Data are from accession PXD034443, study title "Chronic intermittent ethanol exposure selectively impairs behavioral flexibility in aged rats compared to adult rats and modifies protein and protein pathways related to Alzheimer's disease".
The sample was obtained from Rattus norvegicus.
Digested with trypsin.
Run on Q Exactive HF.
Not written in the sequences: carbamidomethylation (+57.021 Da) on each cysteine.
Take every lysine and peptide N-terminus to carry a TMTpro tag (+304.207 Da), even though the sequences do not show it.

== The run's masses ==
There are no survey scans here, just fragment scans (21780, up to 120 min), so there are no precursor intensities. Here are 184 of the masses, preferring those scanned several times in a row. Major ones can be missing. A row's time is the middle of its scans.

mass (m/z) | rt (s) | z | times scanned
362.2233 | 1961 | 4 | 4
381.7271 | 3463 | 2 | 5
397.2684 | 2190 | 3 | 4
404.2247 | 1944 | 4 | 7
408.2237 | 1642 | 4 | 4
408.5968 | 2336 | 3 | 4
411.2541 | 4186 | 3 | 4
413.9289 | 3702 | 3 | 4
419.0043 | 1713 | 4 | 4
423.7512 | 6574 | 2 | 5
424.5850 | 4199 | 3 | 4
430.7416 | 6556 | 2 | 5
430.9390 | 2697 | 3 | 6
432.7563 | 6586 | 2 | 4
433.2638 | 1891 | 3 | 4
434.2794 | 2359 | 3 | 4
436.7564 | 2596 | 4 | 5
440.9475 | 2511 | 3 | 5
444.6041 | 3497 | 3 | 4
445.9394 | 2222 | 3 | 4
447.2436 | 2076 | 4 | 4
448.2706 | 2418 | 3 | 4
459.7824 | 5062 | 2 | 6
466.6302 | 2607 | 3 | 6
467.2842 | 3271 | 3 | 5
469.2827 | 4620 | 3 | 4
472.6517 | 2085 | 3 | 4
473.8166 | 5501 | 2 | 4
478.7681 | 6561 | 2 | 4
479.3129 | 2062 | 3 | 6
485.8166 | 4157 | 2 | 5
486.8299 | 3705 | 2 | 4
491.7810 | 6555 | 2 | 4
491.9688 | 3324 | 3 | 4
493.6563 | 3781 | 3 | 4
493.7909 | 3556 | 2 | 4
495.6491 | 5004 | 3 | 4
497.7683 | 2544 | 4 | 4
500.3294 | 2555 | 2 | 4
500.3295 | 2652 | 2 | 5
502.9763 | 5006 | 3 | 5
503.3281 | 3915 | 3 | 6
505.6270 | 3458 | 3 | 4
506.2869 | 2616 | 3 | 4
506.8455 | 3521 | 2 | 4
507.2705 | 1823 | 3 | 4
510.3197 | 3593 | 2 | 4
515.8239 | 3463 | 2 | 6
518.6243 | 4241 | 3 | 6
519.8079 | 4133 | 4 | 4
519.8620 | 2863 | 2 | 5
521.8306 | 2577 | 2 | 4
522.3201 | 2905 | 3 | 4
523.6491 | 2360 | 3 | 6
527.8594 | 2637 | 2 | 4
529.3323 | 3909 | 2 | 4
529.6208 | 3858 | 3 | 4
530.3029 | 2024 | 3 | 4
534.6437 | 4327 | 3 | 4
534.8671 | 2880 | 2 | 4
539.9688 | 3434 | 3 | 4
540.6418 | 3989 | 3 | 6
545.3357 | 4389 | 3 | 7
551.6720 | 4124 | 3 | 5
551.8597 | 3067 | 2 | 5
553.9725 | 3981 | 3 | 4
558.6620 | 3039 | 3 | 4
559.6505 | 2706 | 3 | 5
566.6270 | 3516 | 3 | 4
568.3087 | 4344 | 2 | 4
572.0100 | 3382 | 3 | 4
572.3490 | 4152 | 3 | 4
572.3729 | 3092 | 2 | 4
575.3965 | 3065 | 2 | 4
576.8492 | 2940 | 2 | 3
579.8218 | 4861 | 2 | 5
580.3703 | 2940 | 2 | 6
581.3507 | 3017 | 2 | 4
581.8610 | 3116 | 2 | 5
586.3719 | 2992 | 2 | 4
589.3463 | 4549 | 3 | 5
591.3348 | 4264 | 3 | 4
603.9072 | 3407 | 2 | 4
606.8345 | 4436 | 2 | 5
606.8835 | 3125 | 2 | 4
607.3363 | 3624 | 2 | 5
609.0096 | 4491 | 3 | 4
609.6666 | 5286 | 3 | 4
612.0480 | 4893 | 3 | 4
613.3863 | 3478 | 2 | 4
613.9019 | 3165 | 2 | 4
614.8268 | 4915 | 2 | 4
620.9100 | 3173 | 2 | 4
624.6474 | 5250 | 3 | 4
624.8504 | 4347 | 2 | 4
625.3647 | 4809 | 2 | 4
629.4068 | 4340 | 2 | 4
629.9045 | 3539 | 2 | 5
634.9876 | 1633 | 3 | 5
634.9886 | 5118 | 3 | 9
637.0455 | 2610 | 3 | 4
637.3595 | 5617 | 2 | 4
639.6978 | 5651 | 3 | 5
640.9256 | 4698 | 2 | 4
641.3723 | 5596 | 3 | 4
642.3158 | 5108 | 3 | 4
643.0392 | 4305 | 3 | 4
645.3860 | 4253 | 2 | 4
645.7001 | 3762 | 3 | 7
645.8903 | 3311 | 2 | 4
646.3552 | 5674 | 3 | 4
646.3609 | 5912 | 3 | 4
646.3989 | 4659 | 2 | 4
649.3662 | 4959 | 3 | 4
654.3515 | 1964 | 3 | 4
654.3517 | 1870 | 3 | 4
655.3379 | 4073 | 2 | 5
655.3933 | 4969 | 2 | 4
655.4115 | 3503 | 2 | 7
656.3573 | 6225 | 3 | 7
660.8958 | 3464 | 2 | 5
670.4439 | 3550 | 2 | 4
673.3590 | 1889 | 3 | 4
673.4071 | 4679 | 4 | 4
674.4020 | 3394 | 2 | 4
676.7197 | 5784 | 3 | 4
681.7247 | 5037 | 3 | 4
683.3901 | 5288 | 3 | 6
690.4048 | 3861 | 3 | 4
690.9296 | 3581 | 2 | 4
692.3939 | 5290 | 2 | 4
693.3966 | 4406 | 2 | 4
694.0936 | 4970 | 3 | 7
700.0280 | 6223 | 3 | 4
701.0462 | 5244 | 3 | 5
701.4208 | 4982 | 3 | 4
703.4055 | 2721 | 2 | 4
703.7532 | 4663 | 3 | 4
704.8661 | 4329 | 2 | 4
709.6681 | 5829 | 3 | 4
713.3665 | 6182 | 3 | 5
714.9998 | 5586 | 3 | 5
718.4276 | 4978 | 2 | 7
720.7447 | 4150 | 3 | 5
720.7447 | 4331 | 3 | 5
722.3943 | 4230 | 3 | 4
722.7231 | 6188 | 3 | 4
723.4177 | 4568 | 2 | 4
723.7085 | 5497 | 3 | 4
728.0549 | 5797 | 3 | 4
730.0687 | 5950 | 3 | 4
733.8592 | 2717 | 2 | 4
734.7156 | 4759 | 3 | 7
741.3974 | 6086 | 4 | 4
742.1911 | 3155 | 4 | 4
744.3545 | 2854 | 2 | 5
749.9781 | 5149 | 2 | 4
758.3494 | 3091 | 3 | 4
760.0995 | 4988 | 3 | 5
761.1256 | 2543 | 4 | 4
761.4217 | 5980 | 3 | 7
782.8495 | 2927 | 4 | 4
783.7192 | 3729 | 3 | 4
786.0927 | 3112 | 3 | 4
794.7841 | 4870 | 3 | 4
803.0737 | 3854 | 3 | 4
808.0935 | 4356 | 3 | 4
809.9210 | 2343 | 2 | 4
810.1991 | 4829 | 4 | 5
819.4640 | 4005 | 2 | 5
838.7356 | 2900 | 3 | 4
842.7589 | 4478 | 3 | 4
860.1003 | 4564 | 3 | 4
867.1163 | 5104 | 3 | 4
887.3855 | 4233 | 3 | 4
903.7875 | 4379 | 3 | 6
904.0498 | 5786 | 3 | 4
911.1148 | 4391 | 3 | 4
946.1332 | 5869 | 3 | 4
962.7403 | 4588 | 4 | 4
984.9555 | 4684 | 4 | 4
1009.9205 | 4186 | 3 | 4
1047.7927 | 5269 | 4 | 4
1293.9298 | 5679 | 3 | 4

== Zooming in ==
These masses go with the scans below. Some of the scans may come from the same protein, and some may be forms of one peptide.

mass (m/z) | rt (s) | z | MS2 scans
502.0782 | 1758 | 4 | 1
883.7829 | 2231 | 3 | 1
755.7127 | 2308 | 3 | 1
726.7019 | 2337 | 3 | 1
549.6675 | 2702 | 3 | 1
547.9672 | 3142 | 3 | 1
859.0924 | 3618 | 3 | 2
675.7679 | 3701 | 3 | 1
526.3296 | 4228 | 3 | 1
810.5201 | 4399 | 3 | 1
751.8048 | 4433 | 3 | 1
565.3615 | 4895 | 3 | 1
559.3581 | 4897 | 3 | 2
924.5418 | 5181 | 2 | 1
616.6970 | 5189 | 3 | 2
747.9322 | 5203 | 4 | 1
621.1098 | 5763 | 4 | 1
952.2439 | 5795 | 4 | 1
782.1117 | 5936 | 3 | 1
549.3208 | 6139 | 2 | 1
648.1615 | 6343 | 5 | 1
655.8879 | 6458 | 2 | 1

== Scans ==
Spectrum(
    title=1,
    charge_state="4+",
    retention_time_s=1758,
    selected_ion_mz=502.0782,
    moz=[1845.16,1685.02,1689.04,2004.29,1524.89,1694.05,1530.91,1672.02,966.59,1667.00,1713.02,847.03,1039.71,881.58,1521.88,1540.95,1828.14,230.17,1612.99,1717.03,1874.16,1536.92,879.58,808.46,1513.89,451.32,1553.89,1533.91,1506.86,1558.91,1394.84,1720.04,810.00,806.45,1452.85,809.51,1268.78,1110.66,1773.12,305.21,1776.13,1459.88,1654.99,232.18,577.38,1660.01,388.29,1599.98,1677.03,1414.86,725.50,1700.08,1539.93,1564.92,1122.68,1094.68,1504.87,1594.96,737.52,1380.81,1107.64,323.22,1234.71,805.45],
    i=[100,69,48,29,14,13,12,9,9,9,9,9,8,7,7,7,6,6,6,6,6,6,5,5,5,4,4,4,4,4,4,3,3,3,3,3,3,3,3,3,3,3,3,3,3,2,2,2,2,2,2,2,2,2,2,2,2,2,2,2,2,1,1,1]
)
Likeliest peptide: KNDGVKK
Confidence in the match: 90%
Source protein: a variant or close relative of Calcium/calmodulin-dependent protein kinase type II subunit alpha (Camk2a, P11275)
Peak labels: 966.59 b3, 1039.71 y4, 451.32 y1, 1268.78 y6, 305.21 intact tag, 1122.68 b5, 1094.68 a5, 737.52 b1

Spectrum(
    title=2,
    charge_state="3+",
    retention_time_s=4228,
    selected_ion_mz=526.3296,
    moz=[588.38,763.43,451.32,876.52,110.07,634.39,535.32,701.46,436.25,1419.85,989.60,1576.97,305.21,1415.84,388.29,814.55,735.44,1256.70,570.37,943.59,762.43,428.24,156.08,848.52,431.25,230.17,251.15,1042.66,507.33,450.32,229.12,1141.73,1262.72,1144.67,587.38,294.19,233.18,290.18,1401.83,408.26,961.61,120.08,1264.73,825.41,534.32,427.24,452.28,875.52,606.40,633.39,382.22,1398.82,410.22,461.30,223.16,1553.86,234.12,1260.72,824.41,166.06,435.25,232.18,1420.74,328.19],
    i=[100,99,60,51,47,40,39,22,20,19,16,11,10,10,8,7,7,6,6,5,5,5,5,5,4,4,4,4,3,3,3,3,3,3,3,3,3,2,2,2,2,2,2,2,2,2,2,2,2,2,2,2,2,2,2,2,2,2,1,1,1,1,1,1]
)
Likeliest peptide: MVVELLHK
Confidence in the match: 99%
Source protein: Ankyrin 1 (Ank1, A0ABK0LZJ1)
Peak labels: 588.38 y2, 763.43 b4, 451.32 y1, 876.52 b5, 110.07 H immonium, 634.39 b3, 535.32 b2, 701.46 y3, 436.25 b1, 989.60 b6, 1576.97 prec, 305.21 intact tag, 814.55 y4, 735.44 a4, 570.37 y2-H2O, 943.59 y5, 848.52 a5, 251.15 int. LH, 1042.66 y6, 507.33 a2, 229.12 int. VE, 1141.73 y7, 408.26 a1, 961.61 a6, 606.40 a3, 223.16 int. LH-CO, 328.19 int. VVE

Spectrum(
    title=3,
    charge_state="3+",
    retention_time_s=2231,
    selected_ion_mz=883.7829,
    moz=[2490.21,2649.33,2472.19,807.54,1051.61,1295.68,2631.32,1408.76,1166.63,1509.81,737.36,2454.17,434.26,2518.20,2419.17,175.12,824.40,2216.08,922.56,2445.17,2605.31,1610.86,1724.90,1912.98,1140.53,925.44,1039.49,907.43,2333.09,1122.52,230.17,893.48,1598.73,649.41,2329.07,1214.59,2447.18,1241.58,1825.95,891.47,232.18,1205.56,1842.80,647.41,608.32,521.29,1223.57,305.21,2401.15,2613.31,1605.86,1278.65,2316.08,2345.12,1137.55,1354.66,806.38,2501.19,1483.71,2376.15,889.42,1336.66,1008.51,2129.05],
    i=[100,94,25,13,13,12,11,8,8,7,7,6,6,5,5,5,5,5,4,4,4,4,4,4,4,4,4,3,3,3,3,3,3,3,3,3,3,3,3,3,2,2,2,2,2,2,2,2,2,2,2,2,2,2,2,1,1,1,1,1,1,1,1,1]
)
Likeliest peptide: ESSESTNTTIEDEDTKVR
Confidence in the match: 99%
Source protein: Calcium/calmodulin-dependent protein kinase type II subunit alpha (Camk2a, P11275)
Peak labels: 2649.33 prec, 807.54 y4, 1051.61 y6, 1295.68 y8, 1408.76 y9, 1166.63 y7, 1509.81 y10, 737.36 b4, 434.26 b1, 175.12 y1, 824.40 b5, 2216.08 y17, 922.56 y5, 1610.86 y11, 1724.90 y12, 1912.98 y14, 1140.53 b8, 925.44 b6, 1039.49 b7, 907.43 b6-H2O, 1122.52 b8-H2O, 1598.73 b12, 1241.58 b9, 1825.95 y13, 1842.80 b14, 608.32 b3, 521.29 b2, 1223.57 b9-H2O, 305.21 intact tag, 1278.65 y8-NH3, 1354.66 b10, 806.38 b5-H2O, 1483.71 b11, 2376.15 b16, 1336.66 b10-H2O, 2129.05 y16

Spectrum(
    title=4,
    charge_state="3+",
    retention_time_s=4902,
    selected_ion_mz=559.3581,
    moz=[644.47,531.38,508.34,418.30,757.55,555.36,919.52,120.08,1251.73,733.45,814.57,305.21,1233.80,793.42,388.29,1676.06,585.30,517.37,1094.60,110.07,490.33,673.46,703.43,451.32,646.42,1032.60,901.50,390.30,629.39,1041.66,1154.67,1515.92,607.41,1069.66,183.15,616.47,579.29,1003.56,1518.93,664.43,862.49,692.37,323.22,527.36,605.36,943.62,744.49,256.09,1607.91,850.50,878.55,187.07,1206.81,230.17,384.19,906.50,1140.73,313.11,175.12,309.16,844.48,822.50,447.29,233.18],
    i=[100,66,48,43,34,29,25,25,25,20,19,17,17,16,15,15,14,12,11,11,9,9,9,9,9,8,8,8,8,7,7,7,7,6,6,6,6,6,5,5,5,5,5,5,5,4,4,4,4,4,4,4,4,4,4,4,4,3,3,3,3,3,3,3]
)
Likeliest peptide: ILIIGES(-18.01)GVGK
Confidence in the match: 90%
Source protein: Ras-related protein Rab-18 (Rab18, Q5EB77)
Peak labels: 644.47 b3, 531.38 b2, 508.34 y2, 418.30 b1, 757.55 b4, 919.52 y7, 733.45 y5, 814.57 b5, 305.21 intact tag, 1676.06 prec, 490.33 y2-H2O, 451.32 y1, 646.42 y4-H2O, 1032.60 y8, 901.50 y7-H2O, 390.30 a1, 1041.66 a8, 607.41 y3, 1069.66 b8, 616.47 a3, 664.43 y4, 862.49 y6, 943.62 b6, 256.09 int. GES(-18.01), 187.07 int. GE, 313.11 int. GES(-18.01)G, 844.48 y6-H2O

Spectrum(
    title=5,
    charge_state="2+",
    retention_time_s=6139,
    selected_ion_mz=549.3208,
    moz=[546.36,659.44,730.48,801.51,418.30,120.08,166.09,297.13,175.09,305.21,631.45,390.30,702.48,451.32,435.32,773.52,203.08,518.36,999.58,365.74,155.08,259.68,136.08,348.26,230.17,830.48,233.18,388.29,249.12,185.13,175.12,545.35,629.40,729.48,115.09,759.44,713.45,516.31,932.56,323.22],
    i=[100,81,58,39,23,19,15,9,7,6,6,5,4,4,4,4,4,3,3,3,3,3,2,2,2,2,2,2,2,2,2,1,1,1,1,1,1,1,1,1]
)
Likeliest peptide: LQLAAMF
Confidence in the match: 99%
Source protein: Armadillo repeat-containing protein 8 (Armc8, F1M943)
Peak labels: 546.36 b2, 659.44 b3, 730.48 b4, 801.51 b5, 418.30 b1, 120.08 F immonium, 166.09 y1, 297.13 y2, 175.09 int. AM-CO, 305.21 intact tag, 631.45 a3, 390.30 a1, 702.48 a4, 773.52 a5, 203.08 int. AM, 518.36 a2, 185.13 int. LA, 713.45 b4-NH3, 932.56 b6

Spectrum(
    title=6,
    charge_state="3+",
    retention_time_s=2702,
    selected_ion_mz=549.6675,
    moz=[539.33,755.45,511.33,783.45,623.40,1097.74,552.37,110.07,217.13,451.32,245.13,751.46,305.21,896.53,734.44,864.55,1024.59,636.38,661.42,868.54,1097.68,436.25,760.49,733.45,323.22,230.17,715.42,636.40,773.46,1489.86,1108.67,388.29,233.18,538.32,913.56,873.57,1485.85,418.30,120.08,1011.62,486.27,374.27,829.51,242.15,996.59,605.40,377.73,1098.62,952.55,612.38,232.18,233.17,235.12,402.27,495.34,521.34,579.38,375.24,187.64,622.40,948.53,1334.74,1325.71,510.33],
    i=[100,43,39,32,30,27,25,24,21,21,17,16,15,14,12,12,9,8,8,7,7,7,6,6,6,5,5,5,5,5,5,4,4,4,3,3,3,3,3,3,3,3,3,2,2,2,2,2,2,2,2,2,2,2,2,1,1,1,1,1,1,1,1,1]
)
Likeliest peptide: PHPFLQATK
Confidence in the match: 99%
Source protein: Rho GTPase-activating protein 39 (Arhgap39, A6HSD4)
Peak labels: 539.33 b2, 755.45 a4, 511.33 a2, 783.45 b4, 623.40 y3, 552.37 y2, 110.07 H immonium, 217.13 int. PF-CO, 451.32 y1, 245.13 int. PF, 751.46 y4, 305.21 intact tag, 896.53 b5, 734.44 y4-NH3, 864.55 y5, 1024.59 b6, 636.38 b3, 868.54 a5, 733.45 y4-H2O, 1108.67 y7, 120.08 F immonium, 1011.62 y6, 486.27 int. PFLQ, 374.27 a1, 242.15 int. LQ, 996.59 a6, 605.40 y3-H2O, 235.12 int. HP, 402.27 b1

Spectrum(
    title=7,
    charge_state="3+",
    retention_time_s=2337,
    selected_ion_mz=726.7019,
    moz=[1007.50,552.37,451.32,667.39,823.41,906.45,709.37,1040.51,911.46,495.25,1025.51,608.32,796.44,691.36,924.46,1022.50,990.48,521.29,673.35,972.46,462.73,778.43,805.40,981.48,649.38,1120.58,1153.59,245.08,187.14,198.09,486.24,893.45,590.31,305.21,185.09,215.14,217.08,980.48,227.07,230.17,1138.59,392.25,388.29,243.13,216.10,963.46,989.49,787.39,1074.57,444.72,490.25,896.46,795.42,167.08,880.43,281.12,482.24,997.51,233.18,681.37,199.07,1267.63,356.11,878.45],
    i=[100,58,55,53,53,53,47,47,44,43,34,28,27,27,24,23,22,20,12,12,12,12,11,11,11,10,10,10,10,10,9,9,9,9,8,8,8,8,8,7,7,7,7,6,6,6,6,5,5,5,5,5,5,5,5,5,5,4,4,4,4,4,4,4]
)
Likeliest peptide: SESTNTTIEDEDTK
Confidence in the match: 99%
Source protein: Calcium/calmodulin-dependent protein kinase type II subunit alpha (Camk2a, P11275)
Peak labels: 1007.50 b7-H2O, 552.37 y2, 451.32 y1, 667.39 y3, 823.41 b5, 906.45 b6-H2O, 709.37 b4, 1040.51 y6, 911.46 y5, 1025.51 b7, 608.32 b3, 796.44 y4, 691.36 b4-H2O, 924.46 b6, 1022.50 y6-H2O, 521.29 b2, 778.43 y4-H2O, 805.40 b5-H2O, 649.38 y3-H2O, 1120.58 b8-H2O, 1153.59 y7, 245.08 int. ED, 187.14 int. TI-CO, 198.09 int. TN-H2O, 893.45 y5-H2O, 590.31 b3-H2O, 305.21 intact tag, 215.14 int. TI, 217.08 int. ES, 227.07 int. ED-H2O, 1138.59 b8, 392.25 b1, 243.13 int. IE, 216.10 int. TN, 896.46 a6, 795.42 a5, 997.51 a7, 681.37 a4, 199.07 int. ES-H2O, 1267.63 b9

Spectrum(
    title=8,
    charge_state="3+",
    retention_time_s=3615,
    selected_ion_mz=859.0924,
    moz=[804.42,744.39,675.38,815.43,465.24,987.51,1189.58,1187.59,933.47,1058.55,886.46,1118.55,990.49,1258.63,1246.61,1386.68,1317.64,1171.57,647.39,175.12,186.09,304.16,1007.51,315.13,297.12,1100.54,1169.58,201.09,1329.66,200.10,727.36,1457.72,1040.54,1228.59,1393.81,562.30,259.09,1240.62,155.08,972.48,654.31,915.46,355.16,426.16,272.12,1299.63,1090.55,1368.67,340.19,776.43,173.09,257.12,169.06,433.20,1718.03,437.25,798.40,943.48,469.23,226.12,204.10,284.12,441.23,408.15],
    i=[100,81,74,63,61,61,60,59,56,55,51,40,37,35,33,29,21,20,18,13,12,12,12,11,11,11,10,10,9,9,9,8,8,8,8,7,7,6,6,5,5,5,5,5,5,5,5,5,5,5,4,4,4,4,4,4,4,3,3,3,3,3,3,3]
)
Likeliest peptide: CPLEEGQAGAAEATAAPTLEER
Confidence in the match: 99%
Source protein: G-protein-signaling modulator 1 (Gpsm1, Q9R080)
Peak labels: 804.42 b4, 744.39 y6, 675.38 b3, 815.43 y7, 465.24 b1, 987.51 y9, 1189.58 b8, 1187.59 y11, 933.47 b5, 1058.55 y10, 886.46 y8, 1118.55 b7, 990.49 b6, 1258.63 y12, 1246.61 b9, 1386.68 y14, 1317.64 b10, 1171.57 b8-H2O, 647.39 a3, 175.12 y1, 186.09 int. GQ, 304.16 y2, 315.13 int. EGQ, 297.12 int. EGQ-H2O, 1100.54 b7-H2O, 1169.58 y11-H2O, 201.09 int. AE, 1329.66 y13, 200.10 int. QA, 727.36 y6-NH3, 1457.72 y15, 1040.54 y10-H2O, 1228.59 b9-H2O, 562.30 b2, 259.09 int. EE, 1240.62 y12-H2O, 155.08 int. AT-H2O, 972.48 b6-H2O, 654.31 int. PLEEGQ, 915.46 b5-H2O, 272.12 int. AAE, 1299.63 b10-H2O, 1090.55 a7, 1368.67 y14-H2O, 340.19 int. PLE, 776.43 a4, 173.09 int. AT, 257.12 int. GQA, 433.20 y3, 437.25 a1, 798.40 y7-NH3, 469.23 int. PLEE, 441.23 int. PTLE

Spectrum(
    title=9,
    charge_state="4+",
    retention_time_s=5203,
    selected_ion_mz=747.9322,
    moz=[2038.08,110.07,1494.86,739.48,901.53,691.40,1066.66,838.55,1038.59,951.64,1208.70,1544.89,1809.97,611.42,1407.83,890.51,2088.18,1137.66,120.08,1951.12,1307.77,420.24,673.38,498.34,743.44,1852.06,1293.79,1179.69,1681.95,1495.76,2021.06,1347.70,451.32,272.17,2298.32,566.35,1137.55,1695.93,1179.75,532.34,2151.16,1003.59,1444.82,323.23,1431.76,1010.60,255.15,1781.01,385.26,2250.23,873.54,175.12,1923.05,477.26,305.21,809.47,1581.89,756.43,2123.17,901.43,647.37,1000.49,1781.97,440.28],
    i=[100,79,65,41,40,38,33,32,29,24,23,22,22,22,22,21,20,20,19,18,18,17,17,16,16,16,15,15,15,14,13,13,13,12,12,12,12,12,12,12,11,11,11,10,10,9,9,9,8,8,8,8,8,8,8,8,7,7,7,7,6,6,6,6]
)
Likeliest peptide: N(+0.98)GLTPLHVAVHHNNLDIVQLLLPR
Confidence in the match: 99%
Source protein: Ankyrin 1 (Ank1, A0ABK0LZJ1)
Peak labels: 2038.08 b16, 110.07 H immonium, 1494.86 prec²⁺, 739.48 y6, 901.53 b6, 691.40 b4, 1066.66 y9, 838.55 y7, 1038.59 b7, 951.64 y8, 1208.70 b9, 1544.89 y13, 1809.97 b14, 611.42 y5, 1407.83 y12, 2088.18 y18, 1137.66 b8, 1951.12 y17, 1307.77 b10, 420.24 b1, 673.38 b4-H2O, 498.34 y4, 1852.06 y16, 1293.79 y11, 1681.95 y14, 2021.06 b16-NH3, 272.17 y2, 2298.32 y20, 1695.93 b13, 1179.75 y10, 2151.16 b17, 1444.82 b11, 1010.60 a7, 255.15 y2-NH3, 1781.01 y15, 385.26 y3, 2250.23 b18, 873.54 a6, 175.12 y1, 1923.05 b15, 477.26 b2, 305.21 intact tag, 1581.89 b12, 2123.17 a17, 1781.97 a14

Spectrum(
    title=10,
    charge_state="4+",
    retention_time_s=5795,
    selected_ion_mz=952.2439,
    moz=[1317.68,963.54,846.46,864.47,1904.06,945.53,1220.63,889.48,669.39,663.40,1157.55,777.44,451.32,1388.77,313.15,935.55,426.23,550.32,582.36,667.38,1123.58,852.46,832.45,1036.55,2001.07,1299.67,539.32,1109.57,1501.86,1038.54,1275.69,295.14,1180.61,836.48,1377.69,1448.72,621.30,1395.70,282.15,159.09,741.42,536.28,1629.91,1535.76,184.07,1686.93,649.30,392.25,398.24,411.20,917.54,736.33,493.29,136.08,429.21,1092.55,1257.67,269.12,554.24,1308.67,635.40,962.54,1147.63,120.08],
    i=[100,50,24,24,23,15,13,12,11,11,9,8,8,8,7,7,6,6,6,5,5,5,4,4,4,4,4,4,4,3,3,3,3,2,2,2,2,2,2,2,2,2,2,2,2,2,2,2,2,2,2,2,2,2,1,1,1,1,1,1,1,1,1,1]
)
Likeliest peptide: STGLNSVPSQILQGQWAAQSMPPSFGYSMK
Confidence in the match: 99%
Source protein: Integrin subunit alpha V (Itgav, F1LZX9)
Peak labels: 1317.68 y9, 963.54 b7, 846.46 b6-H2O, 864.47 b6, 945.53 b7-H2O, 1220.63 y8, 889.48 y5, 669.39 y3, 663.40 b4, 777.44 b5, 451.32 y1, 1388.77 b11, 313.15 int. PSQ, 935.55 a7, 426.23 int. PSQI, 550.32 b3, 582.36 y2, 667.38 int. PSQILQ, 1123.58 y7, 832.45 y4, 1036.55 y6, 2001.07 b16, 1299.67 y9-H2O, 539.32 int. PSQIL, 1501.86 b12, 1275.69 b10, 295.14 int. PSQ-H2O, 836.48 a6, 1448.72 y10, 282.15 int. PPS, 159.09 W immonium, 1629.91 b13, 1535.76 y11, 1686.93 b14, 649.30 int. PPSFGY, 392.25 b1, 493.29 b2, 136.08 Y immonium, 429.21 int. PPSF, 1257.67 b10-H2O, 635.40 a4, 1147.63 b9, 120.08 F immonium

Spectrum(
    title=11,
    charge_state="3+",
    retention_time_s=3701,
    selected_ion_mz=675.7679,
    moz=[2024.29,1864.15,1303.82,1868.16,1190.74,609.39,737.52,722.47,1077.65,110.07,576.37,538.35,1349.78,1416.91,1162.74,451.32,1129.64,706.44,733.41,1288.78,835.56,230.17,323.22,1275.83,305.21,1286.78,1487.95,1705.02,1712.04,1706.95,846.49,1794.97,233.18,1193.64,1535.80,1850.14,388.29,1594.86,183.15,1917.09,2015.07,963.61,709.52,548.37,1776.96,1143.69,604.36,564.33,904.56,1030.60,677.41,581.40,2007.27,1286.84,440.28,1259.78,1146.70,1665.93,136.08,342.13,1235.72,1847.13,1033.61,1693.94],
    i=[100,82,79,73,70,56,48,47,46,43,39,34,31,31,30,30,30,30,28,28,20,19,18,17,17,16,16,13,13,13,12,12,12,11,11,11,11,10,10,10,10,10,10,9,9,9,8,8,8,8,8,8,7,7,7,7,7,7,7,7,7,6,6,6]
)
Likeliest peptide: KPENLLLASK
Confidence in the match: 99%
Source protein: Calcium/calmodulin-dependent protein kinase type II subunit alpha (Camk2a, P11275) (or a close relative)
Peak labels: 1303.82 b6, 1190.74 b5, 609.39 y3, 737.52 b1, 722.47 y4, 1077.65 b4, 538.35 y2, 1416.91 b7, 1162.74 a5, 451.32 y1, 1288.78 y9, 835.56 y5, 1275.83 a6, 305.21 intact tag, 1487.95 b8, 963.61 b3, 709.52 a1

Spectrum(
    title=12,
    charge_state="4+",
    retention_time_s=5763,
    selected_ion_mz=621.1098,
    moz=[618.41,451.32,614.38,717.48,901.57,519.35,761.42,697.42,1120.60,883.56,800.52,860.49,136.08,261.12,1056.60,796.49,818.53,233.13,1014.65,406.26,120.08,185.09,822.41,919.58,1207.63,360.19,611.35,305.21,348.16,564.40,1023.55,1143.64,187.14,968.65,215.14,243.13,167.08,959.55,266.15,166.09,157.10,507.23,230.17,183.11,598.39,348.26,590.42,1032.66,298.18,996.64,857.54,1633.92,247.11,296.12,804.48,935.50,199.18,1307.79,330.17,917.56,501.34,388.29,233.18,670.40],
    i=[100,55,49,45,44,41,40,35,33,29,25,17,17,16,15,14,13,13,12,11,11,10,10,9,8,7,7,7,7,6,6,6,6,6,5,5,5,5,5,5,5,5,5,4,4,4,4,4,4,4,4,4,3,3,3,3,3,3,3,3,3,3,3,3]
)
Likeliest peptide: TIVVTTILESPYVM(+15.99)YK
Confidence in the match: 99%
Source protein: Glutamate receptor 3 (Gria3, P19492)
Peak labels: 618.41 b3, 451.32 y1, 614.38 y2, 717.48 b4, 901.57 b6-H2O, 519.35 b2, 761.42 y3, 697.42 y3-CH4SO, 1120.60 y6, 800.52 b5-H2O, 860.49 y4, 136.08 Y immonium, 261.12 int. PY, 1056.60 y6-CH4SO, 796.49 y4-CH4SO, 818.53 b5, 233.13 int. PY-CO, 1014.65 b7-H2O, 406.26 b1, 185.09 int. SP, 919.58 b6, 1207.63 y7, 360.19 int. PYV, 305.21 intact tag, 348.16 int. SPY, 1023.55 y5, 1143.64 y7-CH4SO, 187.14 int. TI-CO, 215.14 int. TI, 243.13 int. LE, 167.08 int. SP-H2O, 959.55 y5-CH4SO, 157.10 int. SP-CO, 507.23 int. PYVM(+15.99), 590.42 a3, 1032.66 b7, 247.11 int. VM(+15.99), 330.17 int. LES, 501.34 b2-H2O

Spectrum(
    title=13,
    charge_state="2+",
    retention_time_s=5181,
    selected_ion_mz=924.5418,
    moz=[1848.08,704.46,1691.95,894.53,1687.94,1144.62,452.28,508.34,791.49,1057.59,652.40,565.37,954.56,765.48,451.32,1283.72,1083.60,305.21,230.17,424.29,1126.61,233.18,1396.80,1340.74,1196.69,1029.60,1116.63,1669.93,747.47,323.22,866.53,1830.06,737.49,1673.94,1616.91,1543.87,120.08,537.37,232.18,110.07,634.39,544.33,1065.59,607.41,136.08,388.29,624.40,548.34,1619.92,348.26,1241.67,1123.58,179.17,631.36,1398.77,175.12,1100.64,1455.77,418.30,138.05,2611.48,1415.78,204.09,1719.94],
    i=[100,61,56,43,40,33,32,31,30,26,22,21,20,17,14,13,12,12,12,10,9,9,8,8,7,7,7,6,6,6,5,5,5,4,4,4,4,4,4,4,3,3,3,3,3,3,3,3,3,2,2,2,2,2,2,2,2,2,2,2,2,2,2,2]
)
Likeliest peptide: FLSLEYSPVGK
Confidence in the match: 99%
Source protein: Rho GTPase-activating protein 39 (Arhgap39, A6HSD4)
Peak labels: 1848.08 prec, 704.46 y4, 894.53 b5, 1144.62 b7, 452.28 b1, 508.34 y2, 791.49 y5, 1057.59 b6, 652.40 b3, 565.37 b2, 954.56 y6, 765.48 b4, 451.32 y1, 1283.72 y9, 1083.60 y7, 305.21 intact tag, 424.29 a1, 1126.61 b7-H2O, 1396.80 y10, 1340.74 b9, 1196.69 y8, 1029.60 a6, 1116.63 a7, 747.47 b4-H2O, 866.53 a5, 737.49 a4, 120.08 F immonium, 537.37 a2, 634.39 b3-H2O, 1065.59 y7-H2O, 607.41 y3, 136.08 Y immonium, 624.40 a3, 1241.67 b8

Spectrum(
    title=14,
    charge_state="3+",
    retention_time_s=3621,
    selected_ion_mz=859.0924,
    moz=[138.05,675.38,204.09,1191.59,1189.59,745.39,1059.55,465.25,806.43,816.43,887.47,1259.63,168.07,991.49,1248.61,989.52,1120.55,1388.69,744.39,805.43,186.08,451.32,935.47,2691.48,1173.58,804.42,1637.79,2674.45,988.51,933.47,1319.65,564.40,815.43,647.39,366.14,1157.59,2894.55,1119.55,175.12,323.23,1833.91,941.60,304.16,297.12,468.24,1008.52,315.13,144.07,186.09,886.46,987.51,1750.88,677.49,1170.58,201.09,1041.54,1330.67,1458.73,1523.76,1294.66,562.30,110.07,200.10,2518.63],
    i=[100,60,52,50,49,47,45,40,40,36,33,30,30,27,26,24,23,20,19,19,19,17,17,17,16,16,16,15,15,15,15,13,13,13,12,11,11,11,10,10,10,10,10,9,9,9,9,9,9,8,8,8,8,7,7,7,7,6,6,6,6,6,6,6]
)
The same precursor as scan 8 and at about the same time. The peaks in common include that scan's b5, b8, y1, y2, y6, y7, y8 and y9.
Likeliest peptide: CPLEEGQAGAAEATAAPTLEER
Confidence in the match: 99%
Source protein: G-protein-signaling modulator 1 (Gpsm1, Q9R080)
Peak labels: 675.38 b3, 1189.59 b8, 465.25 b1, 1388.69 b11, 744.39 y6, 804.42 b4, 933.47 b5, 815.43 y7, 647.39 a3, 175.12 y1, 304.16 y2, 297.12 int. EGQ-H2O, 315.13 int. EGQ, 886.46 y8, 987.51 y9, 562.30 b2, 200.10 int. AGA

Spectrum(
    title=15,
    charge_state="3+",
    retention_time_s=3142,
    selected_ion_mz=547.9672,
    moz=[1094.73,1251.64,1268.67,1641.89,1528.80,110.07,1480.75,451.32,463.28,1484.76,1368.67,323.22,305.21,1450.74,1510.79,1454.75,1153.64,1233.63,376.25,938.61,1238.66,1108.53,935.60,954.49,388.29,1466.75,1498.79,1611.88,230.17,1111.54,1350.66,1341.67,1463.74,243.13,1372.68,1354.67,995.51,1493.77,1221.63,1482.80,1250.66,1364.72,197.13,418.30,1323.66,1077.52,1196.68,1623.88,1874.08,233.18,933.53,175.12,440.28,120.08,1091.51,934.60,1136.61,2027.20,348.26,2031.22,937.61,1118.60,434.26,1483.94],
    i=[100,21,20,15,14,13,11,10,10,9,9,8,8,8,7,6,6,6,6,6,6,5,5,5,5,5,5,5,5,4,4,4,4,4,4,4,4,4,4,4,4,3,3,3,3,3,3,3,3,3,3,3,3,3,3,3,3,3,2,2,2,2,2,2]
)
Likeliest peptide: ASS(-18.01)RPRPDDLEI
Confidence in the match: 80%
Source protein: Gap junction alpha-1 protein (Gja1, P08050), if the peptide is right
Peak labels: 1251.64 b9-NH3, 1268.67 b9, 1641.89 prec, 463.28 b2, 305.21 intact tag, 1510.79 b11, 1153.64 b8, 376.25 b1, 954.49 y8, 243.13 y2-H2O, 1493.77 b11-NH3, 1482.80 a11, 1250.66 b9-H2O, 1364.72 b10-NH3, 1136.61 b8-NH3, 348.26 a1

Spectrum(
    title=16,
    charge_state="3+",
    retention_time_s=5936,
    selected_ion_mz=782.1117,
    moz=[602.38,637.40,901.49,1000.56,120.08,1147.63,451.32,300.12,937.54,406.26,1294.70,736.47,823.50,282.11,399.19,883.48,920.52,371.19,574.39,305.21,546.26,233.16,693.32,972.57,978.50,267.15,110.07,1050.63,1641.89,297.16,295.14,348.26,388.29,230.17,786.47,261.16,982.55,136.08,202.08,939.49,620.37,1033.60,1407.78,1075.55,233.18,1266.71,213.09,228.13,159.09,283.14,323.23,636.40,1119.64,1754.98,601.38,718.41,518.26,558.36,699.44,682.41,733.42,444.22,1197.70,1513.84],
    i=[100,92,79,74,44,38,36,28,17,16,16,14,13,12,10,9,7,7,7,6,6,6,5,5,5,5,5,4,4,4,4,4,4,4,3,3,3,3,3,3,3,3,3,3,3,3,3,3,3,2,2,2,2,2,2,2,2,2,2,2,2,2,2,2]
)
Likeliest peptide: TPVPSDVFFINSVWK
Confidence in the match: 99%
Source protein: Multiple domain complement regulator 1 (Csmd1, Q45NC2)
Peak labels: 602.38 b3, 637.40 y2, 901.49 b6, 1000.56 b7, 120.08 F immonium, 1147.63 b8, 451.32 y1, 300.12 int. PSD, 937.54 y5, 406.26 b1, 1294.70 b9, 736.47 y3, 823.50 y4, 282.11 int. PSD-H2O, 399.19 int. VPSD, 883.48 b6-H2O, 920.52 y5-NH3, 574.39 a3, 305.21 intact tag, 546.26 int. PSDVF, 233.16 int. FI-CO, 693.32 int. PSDVFF, 972.57 a7, 267.15 int. FF-CO, 1050.63 y6, 295.14 int. FF, 786.47 b5, 261.16 int. FI, 982.55 b7-H2O, 202.08 int. NS, 620.37 y2-NH3, 1033.60 y6-NH3, 1407.78 b10, 1266.71 a9, 228.13 int. IN, 159.09 W immonium, 1119.64 a8, 699.44 b4, 1197.70 y7

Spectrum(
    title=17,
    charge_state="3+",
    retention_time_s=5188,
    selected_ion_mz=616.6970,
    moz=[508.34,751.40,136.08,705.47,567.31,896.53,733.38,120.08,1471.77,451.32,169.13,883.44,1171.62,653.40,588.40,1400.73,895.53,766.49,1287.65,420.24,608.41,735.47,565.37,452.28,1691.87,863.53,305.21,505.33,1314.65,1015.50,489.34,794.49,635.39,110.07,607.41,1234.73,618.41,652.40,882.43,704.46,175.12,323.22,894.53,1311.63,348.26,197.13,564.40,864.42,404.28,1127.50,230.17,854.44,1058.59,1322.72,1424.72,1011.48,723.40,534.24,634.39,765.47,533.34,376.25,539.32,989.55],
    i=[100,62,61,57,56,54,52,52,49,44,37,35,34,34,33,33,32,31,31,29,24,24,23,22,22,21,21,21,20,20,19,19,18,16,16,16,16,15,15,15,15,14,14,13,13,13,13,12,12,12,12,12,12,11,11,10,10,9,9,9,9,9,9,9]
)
Same neutral mass as scan 13, in a different charge state and at about the same time. Recurring here: scan 13's b1, b2, b3, b5, y1, y2, y3 and y4.
Likeliest peptide: FLSLEYSPVGK
Confidence in the match: 99%
Source protein: Rho GTPase-activating protein 39 (Arhgap39, A6HSD4)
Peak labels: 508.34 y2, 136.08 Y immonium, 120.08 F immonium, 451.32 y1, 565.37 b2, 452.28 b1, 305.21 intact tag, 607.41 y3, 652.40 b3, 704.46 y4, 894.53 b5, 1322.72 b9-H2O, 634.39 b3-H2O

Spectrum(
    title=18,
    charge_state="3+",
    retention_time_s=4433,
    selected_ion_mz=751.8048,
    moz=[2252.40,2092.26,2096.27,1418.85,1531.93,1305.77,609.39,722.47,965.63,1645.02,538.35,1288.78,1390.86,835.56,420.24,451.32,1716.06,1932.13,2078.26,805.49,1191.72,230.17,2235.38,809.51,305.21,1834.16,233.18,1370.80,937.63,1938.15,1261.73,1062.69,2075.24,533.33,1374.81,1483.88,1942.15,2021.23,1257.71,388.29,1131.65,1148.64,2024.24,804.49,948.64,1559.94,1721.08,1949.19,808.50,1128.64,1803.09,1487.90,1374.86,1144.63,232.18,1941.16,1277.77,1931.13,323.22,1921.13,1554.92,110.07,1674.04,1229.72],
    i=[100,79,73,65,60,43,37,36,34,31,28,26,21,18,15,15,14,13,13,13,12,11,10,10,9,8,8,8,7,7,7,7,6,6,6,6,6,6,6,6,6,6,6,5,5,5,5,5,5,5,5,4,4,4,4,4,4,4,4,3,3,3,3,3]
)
Relative to scan 11, the neutral mass is about 228.11 Da heavier. Shared peaks include that scan's y1, y2, y3, y4, y5 and y9. Shifted by that mass: scan 11's b1 to 965.63 (b3 here), b3 to 1191.72 (b5 here), b4 to 1305.77 (b6 here), b5 to 1418.85 (b7 here), b6 to 1531.93 (b8 here).
Likeliest peptide: DLKPENLLLASK
Confidence in the match: 99%
Source protein: Calcium/calmodulin-dependent protein kinase type II subunit alpha (Camk2a, P11275) (or a close relative)
Peak labels: 1418.85 b7, 1531.93 b8, 1305.77 b6, 609.39 y3, 722.47 y4, 965.63 b3, 1645.02 b9, 538.35 y2, 1288.78 y9, 1390.86 a7, 835.56 y5, 420.24 b1, 451.32 y1, 1716.06 b10, 1191.72 b5, 305.21 intact tag, 1834.16 y11, 937.63 a3, 1062.69 b4, 533.33 b2, 948.64 y6, 1721.08 y10, 1803.09 b11, 1277.77 a6

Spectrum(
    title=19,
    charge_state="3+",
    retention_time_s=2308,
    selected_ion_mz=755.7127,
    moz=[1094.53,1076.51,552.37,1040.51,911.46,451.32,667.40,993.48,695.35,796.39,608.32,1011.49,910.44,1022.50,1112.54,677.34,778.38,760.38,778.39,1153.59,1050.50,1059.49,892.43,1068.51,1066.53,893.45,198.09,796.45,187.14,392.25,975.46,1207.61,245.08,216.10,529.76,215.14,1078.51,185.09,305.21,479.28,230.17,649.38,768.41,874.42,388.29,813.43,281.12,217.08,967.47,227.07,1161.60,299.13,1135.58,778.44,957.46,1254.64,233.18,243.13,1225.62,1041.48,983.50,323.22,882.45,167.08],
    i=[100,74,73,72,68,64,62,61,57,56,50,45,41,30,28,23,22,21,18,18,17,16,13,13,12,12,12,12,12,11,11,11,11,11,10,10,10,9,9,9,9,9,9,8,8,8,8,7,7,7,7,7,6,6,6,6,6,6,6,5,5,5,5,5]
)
Compared with scan 7, the neutral mass is about 87.03 Da heavier. Recurring here: that scan's b1, y1, y2, y3, y5, y6 and y7. Moved by the same mass: that scan's b2 to 608.32 (b3 here), b3 to 695.35 (b4 here), b5 to 910.44 (b6 here), b6 to 1011.49 (b7 here), b7 to 1112.54 (b8 here).
Likeliest peptide: SSESTNTTIEDEDTK
Confidence in the match: 99%
Source protein: Calcium/calmodulin-dependent protein kinase type II subunit alpha (Camk2a, P11275)
Peak labels: 1094.53 b8-H2O, 552.37 y2, 1040.51 y6, 911.46 y5, 451.32 y1, 667.40 y3, 993.48 b7-H2O, 695.35 b4, 608.32 b3, 1011.49 b7, 910.44 b6, 1022.50 y6-H2O, 1112.54 b8, 677.34 b4-H2O, 778.39 b5-H2O, 1153.59 y7, 892.43 b6-H2O, 893.45 y5-H2O, 198.09 int. TN-H2O, 187.14 int. TI-CO, 392.25 b1, 1207.61 b9-H2O, 245.08 int. ED, 216.10 int. TN, 215.14 int. TI, 305.21 intact tag, 479.28 b2, 649.38 y3-H2O, 217.08 int. SE, 227.07 int. ED-H2O, 1135.58 y7-H2O, 1254.64 y8, 243.13 int. IE, 1225.62 b9, 983.50 a7, 882.45 a6

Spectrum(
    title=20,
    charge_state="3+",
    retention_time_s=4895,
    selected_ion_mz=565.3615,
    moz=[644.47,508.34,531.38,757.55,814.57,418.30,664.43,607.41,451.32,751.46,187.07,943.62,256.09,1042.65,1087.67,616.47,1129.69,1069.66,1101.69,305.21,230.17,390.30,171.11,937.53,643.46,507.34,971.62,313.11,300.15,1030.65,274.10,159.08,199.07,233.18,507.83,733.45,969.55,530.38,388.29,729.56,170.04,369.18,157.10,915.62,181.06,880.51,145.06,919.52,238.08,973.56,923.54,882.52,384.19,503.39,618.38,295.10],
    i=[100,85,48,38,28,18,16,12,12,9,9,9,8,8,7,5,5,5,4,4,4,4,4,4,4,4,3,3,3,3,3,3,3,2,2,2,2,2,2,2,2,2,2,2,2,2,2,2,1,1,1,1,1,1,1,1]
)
Against scan 4, this peptide measures about 18.01 Da heavier. Shared peaks include that scan's b3, b4, b5, b6, y1, y2, y3 and y4. Shifted by that mass: that scan's b8 to 1087.67, y5 to 751.46, y6 to 880.51, y7 to 937.53.
Likeliest peptide: ILIIGESGVGK
Confidence in the match: 99%
Source protein: Ras-related protein Rab-18 (Rab18, Q5EB77)
Peak labels: 644.47 b3, 508.34 y2, 531.38 b2, 757.55 b4, 814.57 b5, 418.30 b1, 664.43 y4, 607.41 y3, 451.32 y1, 751.46 y5, 187.07 int. GE, 943.62 b6, 256.09 int. GES-H2O, 1087.67 b8, 616.47 a3, 1069.66 b8-H2O, 305.21 intact tag, 390.30 a1, 171.11 int. IG, 937.53 y7, 300.15 int. IGE, 1030.65 b7, 274.10 int. GES, 159.08 int. GE-CO, 733.45 y5-H2O, 729.56 a4, 157.10 int. GV, 915.62 a6, 880.51 y6, 145.06 int. SG, 919.52 y7-H2O, 503.39 a2

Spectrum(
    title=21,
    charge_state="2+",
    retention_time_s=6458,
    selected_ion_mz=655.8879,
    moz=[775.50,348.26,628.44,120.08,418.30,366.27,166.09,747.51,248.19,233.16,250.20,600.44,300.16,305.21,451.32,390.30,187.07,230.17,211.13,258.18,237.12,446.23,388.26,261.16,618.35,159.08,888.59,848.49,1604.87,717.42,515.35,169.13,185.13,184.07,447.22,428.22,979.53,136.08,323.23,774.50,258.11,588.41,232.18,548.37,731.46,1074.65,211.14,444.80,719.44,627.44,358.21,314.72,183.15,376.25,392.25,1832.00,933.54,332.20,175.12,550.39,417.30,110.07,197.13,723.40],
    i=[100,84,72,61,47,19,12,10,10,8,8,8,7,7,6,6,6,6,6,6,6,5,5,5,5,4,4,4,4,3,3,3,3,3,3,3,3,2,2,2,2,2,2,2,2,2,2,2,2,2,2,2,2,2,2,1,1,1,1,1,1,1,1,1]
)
Likeliest peptide: LPIFIADAF
Confidence in the match: 99%
Source protein: Phenazine biosynthesis-like domain-containing protein (Pbld, Q68G31)
Peak labels: 775.50 b4, 628.44 b3, 120.08 F immonium, 418.30 b1, 166.09 y1, 747.51 a4, 233.16 int. IF-CO, 600.44 a3, 300.16 int. IAD, 305.21 intact tag, 390.30 a1, 187.07 int. AD, 237.12 y2, 261.16 int. IF, 159.08 int. AD-CO, 888.59 b5, 515.35 b2, 185.13 int. IA, 447.22 int. FIAD, 258.11 int. ADA, 1074.65 b7, 211.14 int. PI, 358.21 int. PIF, 183.15 int. PI-CO, 332.20 int. FIA

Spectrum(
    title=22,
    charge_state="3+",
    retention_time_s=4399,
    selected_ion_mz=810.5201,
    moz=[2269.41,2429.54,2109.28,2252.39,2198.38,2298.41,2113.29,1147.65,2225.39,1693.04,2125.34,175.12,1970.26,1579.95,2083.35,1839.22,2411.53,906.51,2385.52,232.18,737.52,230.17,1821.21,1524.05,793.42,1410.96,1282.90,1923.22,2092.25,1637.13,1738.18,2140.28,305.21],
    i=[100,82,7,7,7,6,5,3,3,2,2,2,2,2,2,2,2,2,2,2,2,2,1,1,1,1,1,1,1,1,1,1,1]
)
Likeliest peptide: KLKGAILTTMLATR
Confidence in the match: 90%
Source protein: Calcium/calmodulin-dependent protein kinase type II subunit alpha (Camk2a, P11275) (or a close relative)
Peak labels: 2429.54 prec, 1147.65 y11, 1693.04 y13, 175.12 y1, 1970.26 b10, 1579.95 y12, 2083.35 b11, 1839.22 b9, 906.51 y8, 737.52 b1, 1821.21 b9-H2O, 1524.05 b6, 793.42 y7, 1410.96 b5, 1282.90 b3, 1637.13 b7, 1738.18 b8, 305.21 intact tag

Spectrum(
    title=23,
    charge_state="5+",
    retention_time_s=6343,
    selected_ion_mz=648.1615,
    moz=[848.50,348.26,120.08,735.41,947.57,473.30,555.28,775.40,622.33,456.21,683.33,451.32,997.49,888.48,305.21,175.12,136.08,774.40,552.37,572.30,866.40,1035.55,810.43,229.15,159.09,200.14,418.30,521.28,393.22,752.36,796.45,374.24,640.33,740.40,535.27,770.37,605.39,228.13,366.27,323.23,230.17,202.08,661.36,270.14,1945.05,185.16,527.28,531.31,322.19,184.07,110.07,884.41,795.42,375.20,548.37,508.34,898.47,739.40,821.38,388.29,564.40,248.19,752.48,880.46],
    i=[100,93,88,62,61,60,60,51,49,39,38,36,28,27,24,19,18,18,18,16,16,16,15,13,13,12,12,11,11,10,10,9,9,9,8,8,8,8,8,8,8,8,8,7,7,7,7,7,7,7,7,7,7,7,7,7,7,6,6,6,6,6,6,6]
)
Likeliest peptide: unassigned

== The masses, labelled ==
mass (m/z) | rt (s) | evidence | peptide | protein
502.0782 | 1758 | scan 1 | KNDGVKK | a variant or close relative of Camk2a
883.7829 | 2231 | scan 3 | ESSESTNTTIEDEDTKVR | Camk2a
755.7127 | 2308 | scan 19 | SSESTNTTIEDEDTK | Camk2a
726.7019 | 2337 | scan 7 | SESTNTTIEDEDTK | Camk2a
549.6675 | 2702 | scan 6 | PHPFLQATK | Arhgap39
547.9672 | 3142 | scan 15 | ASS(-18.01)RPRPDDLEI (uncertain) | Gja1, if the peptide is right
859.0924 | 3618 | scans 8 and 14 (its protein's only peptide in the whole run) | CPLEEGQAGAAEATAAPTLEER | Gpsm1 (rests on one peptide)
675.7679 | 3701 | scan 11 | KPENLLLASK | Camk2a (or a close relative)
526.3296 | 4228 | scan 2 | MVVELLHK | Ank1
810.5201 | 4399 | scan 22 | KLKGAILTTMLATR | Camk2a (or a close relative)
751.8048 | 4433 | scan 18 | DLKPENLLLASK | Camk2a (or a close relative)
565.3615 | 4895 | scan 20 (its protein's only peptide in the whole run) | ILIIGESGVGK | Rab18 (rests on one peptide)
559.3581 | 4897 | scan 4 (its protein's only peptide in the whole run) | ILIIGES(-18.01)GVGK | Rab18 (rests on one peptide)
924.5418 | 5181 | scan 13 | FLSLEYSPVGK | Arhgap39
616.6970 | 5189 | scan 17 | FLSLEYSPVGK | Arhgap39
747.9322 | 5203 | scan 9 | N(+0.98)GLTPLHVAVHHNNLDIVQLLLPR | Ank1
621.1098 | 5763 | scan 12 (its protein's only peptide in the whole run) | TIVVTTILESPYVM(+15.99)YK | Gria3 (rests on one peptide)
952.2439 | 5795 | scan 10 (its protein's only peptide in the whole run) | STGLNSVPSQILQGQWAAQSMPPSFGYSMK | Itgav (rests on one peptide)
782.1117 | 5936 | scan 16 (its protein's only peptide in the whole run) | TPVPSDVFFINSVWK | Csmd1 (rests on one peptide)
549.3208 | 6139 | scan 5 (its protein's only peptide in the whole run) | LQLAAMF | Armc8 (rests on one peptide)
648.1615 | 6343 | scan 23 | unknown | -
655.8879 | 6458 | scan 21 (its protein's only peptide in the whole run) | LPIFIADAF | Pbld (rests on one peptide)

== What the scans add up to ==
- Scans 1, 3, 7, 11, 18, 19 and 22: 7 peptides of Calcium/calmodulin-dependent protein kinase type II subunit alpha (Camk2a, P11275) or of its close relatives.
- Scans 2 and 9: 2 peptides of Ankyrin 1 (Ank1, A0ABK0LZJ1). These scans cover residues 93-100 and 601-624 of its 1907 residues.
- Scans 6, 13 and 17: 2 peptides of Rho GTPase-activating protein 39 (Arhgap39, A6HSD4). These scans cover residues 351-359 and 380-390 of its 1203 residues.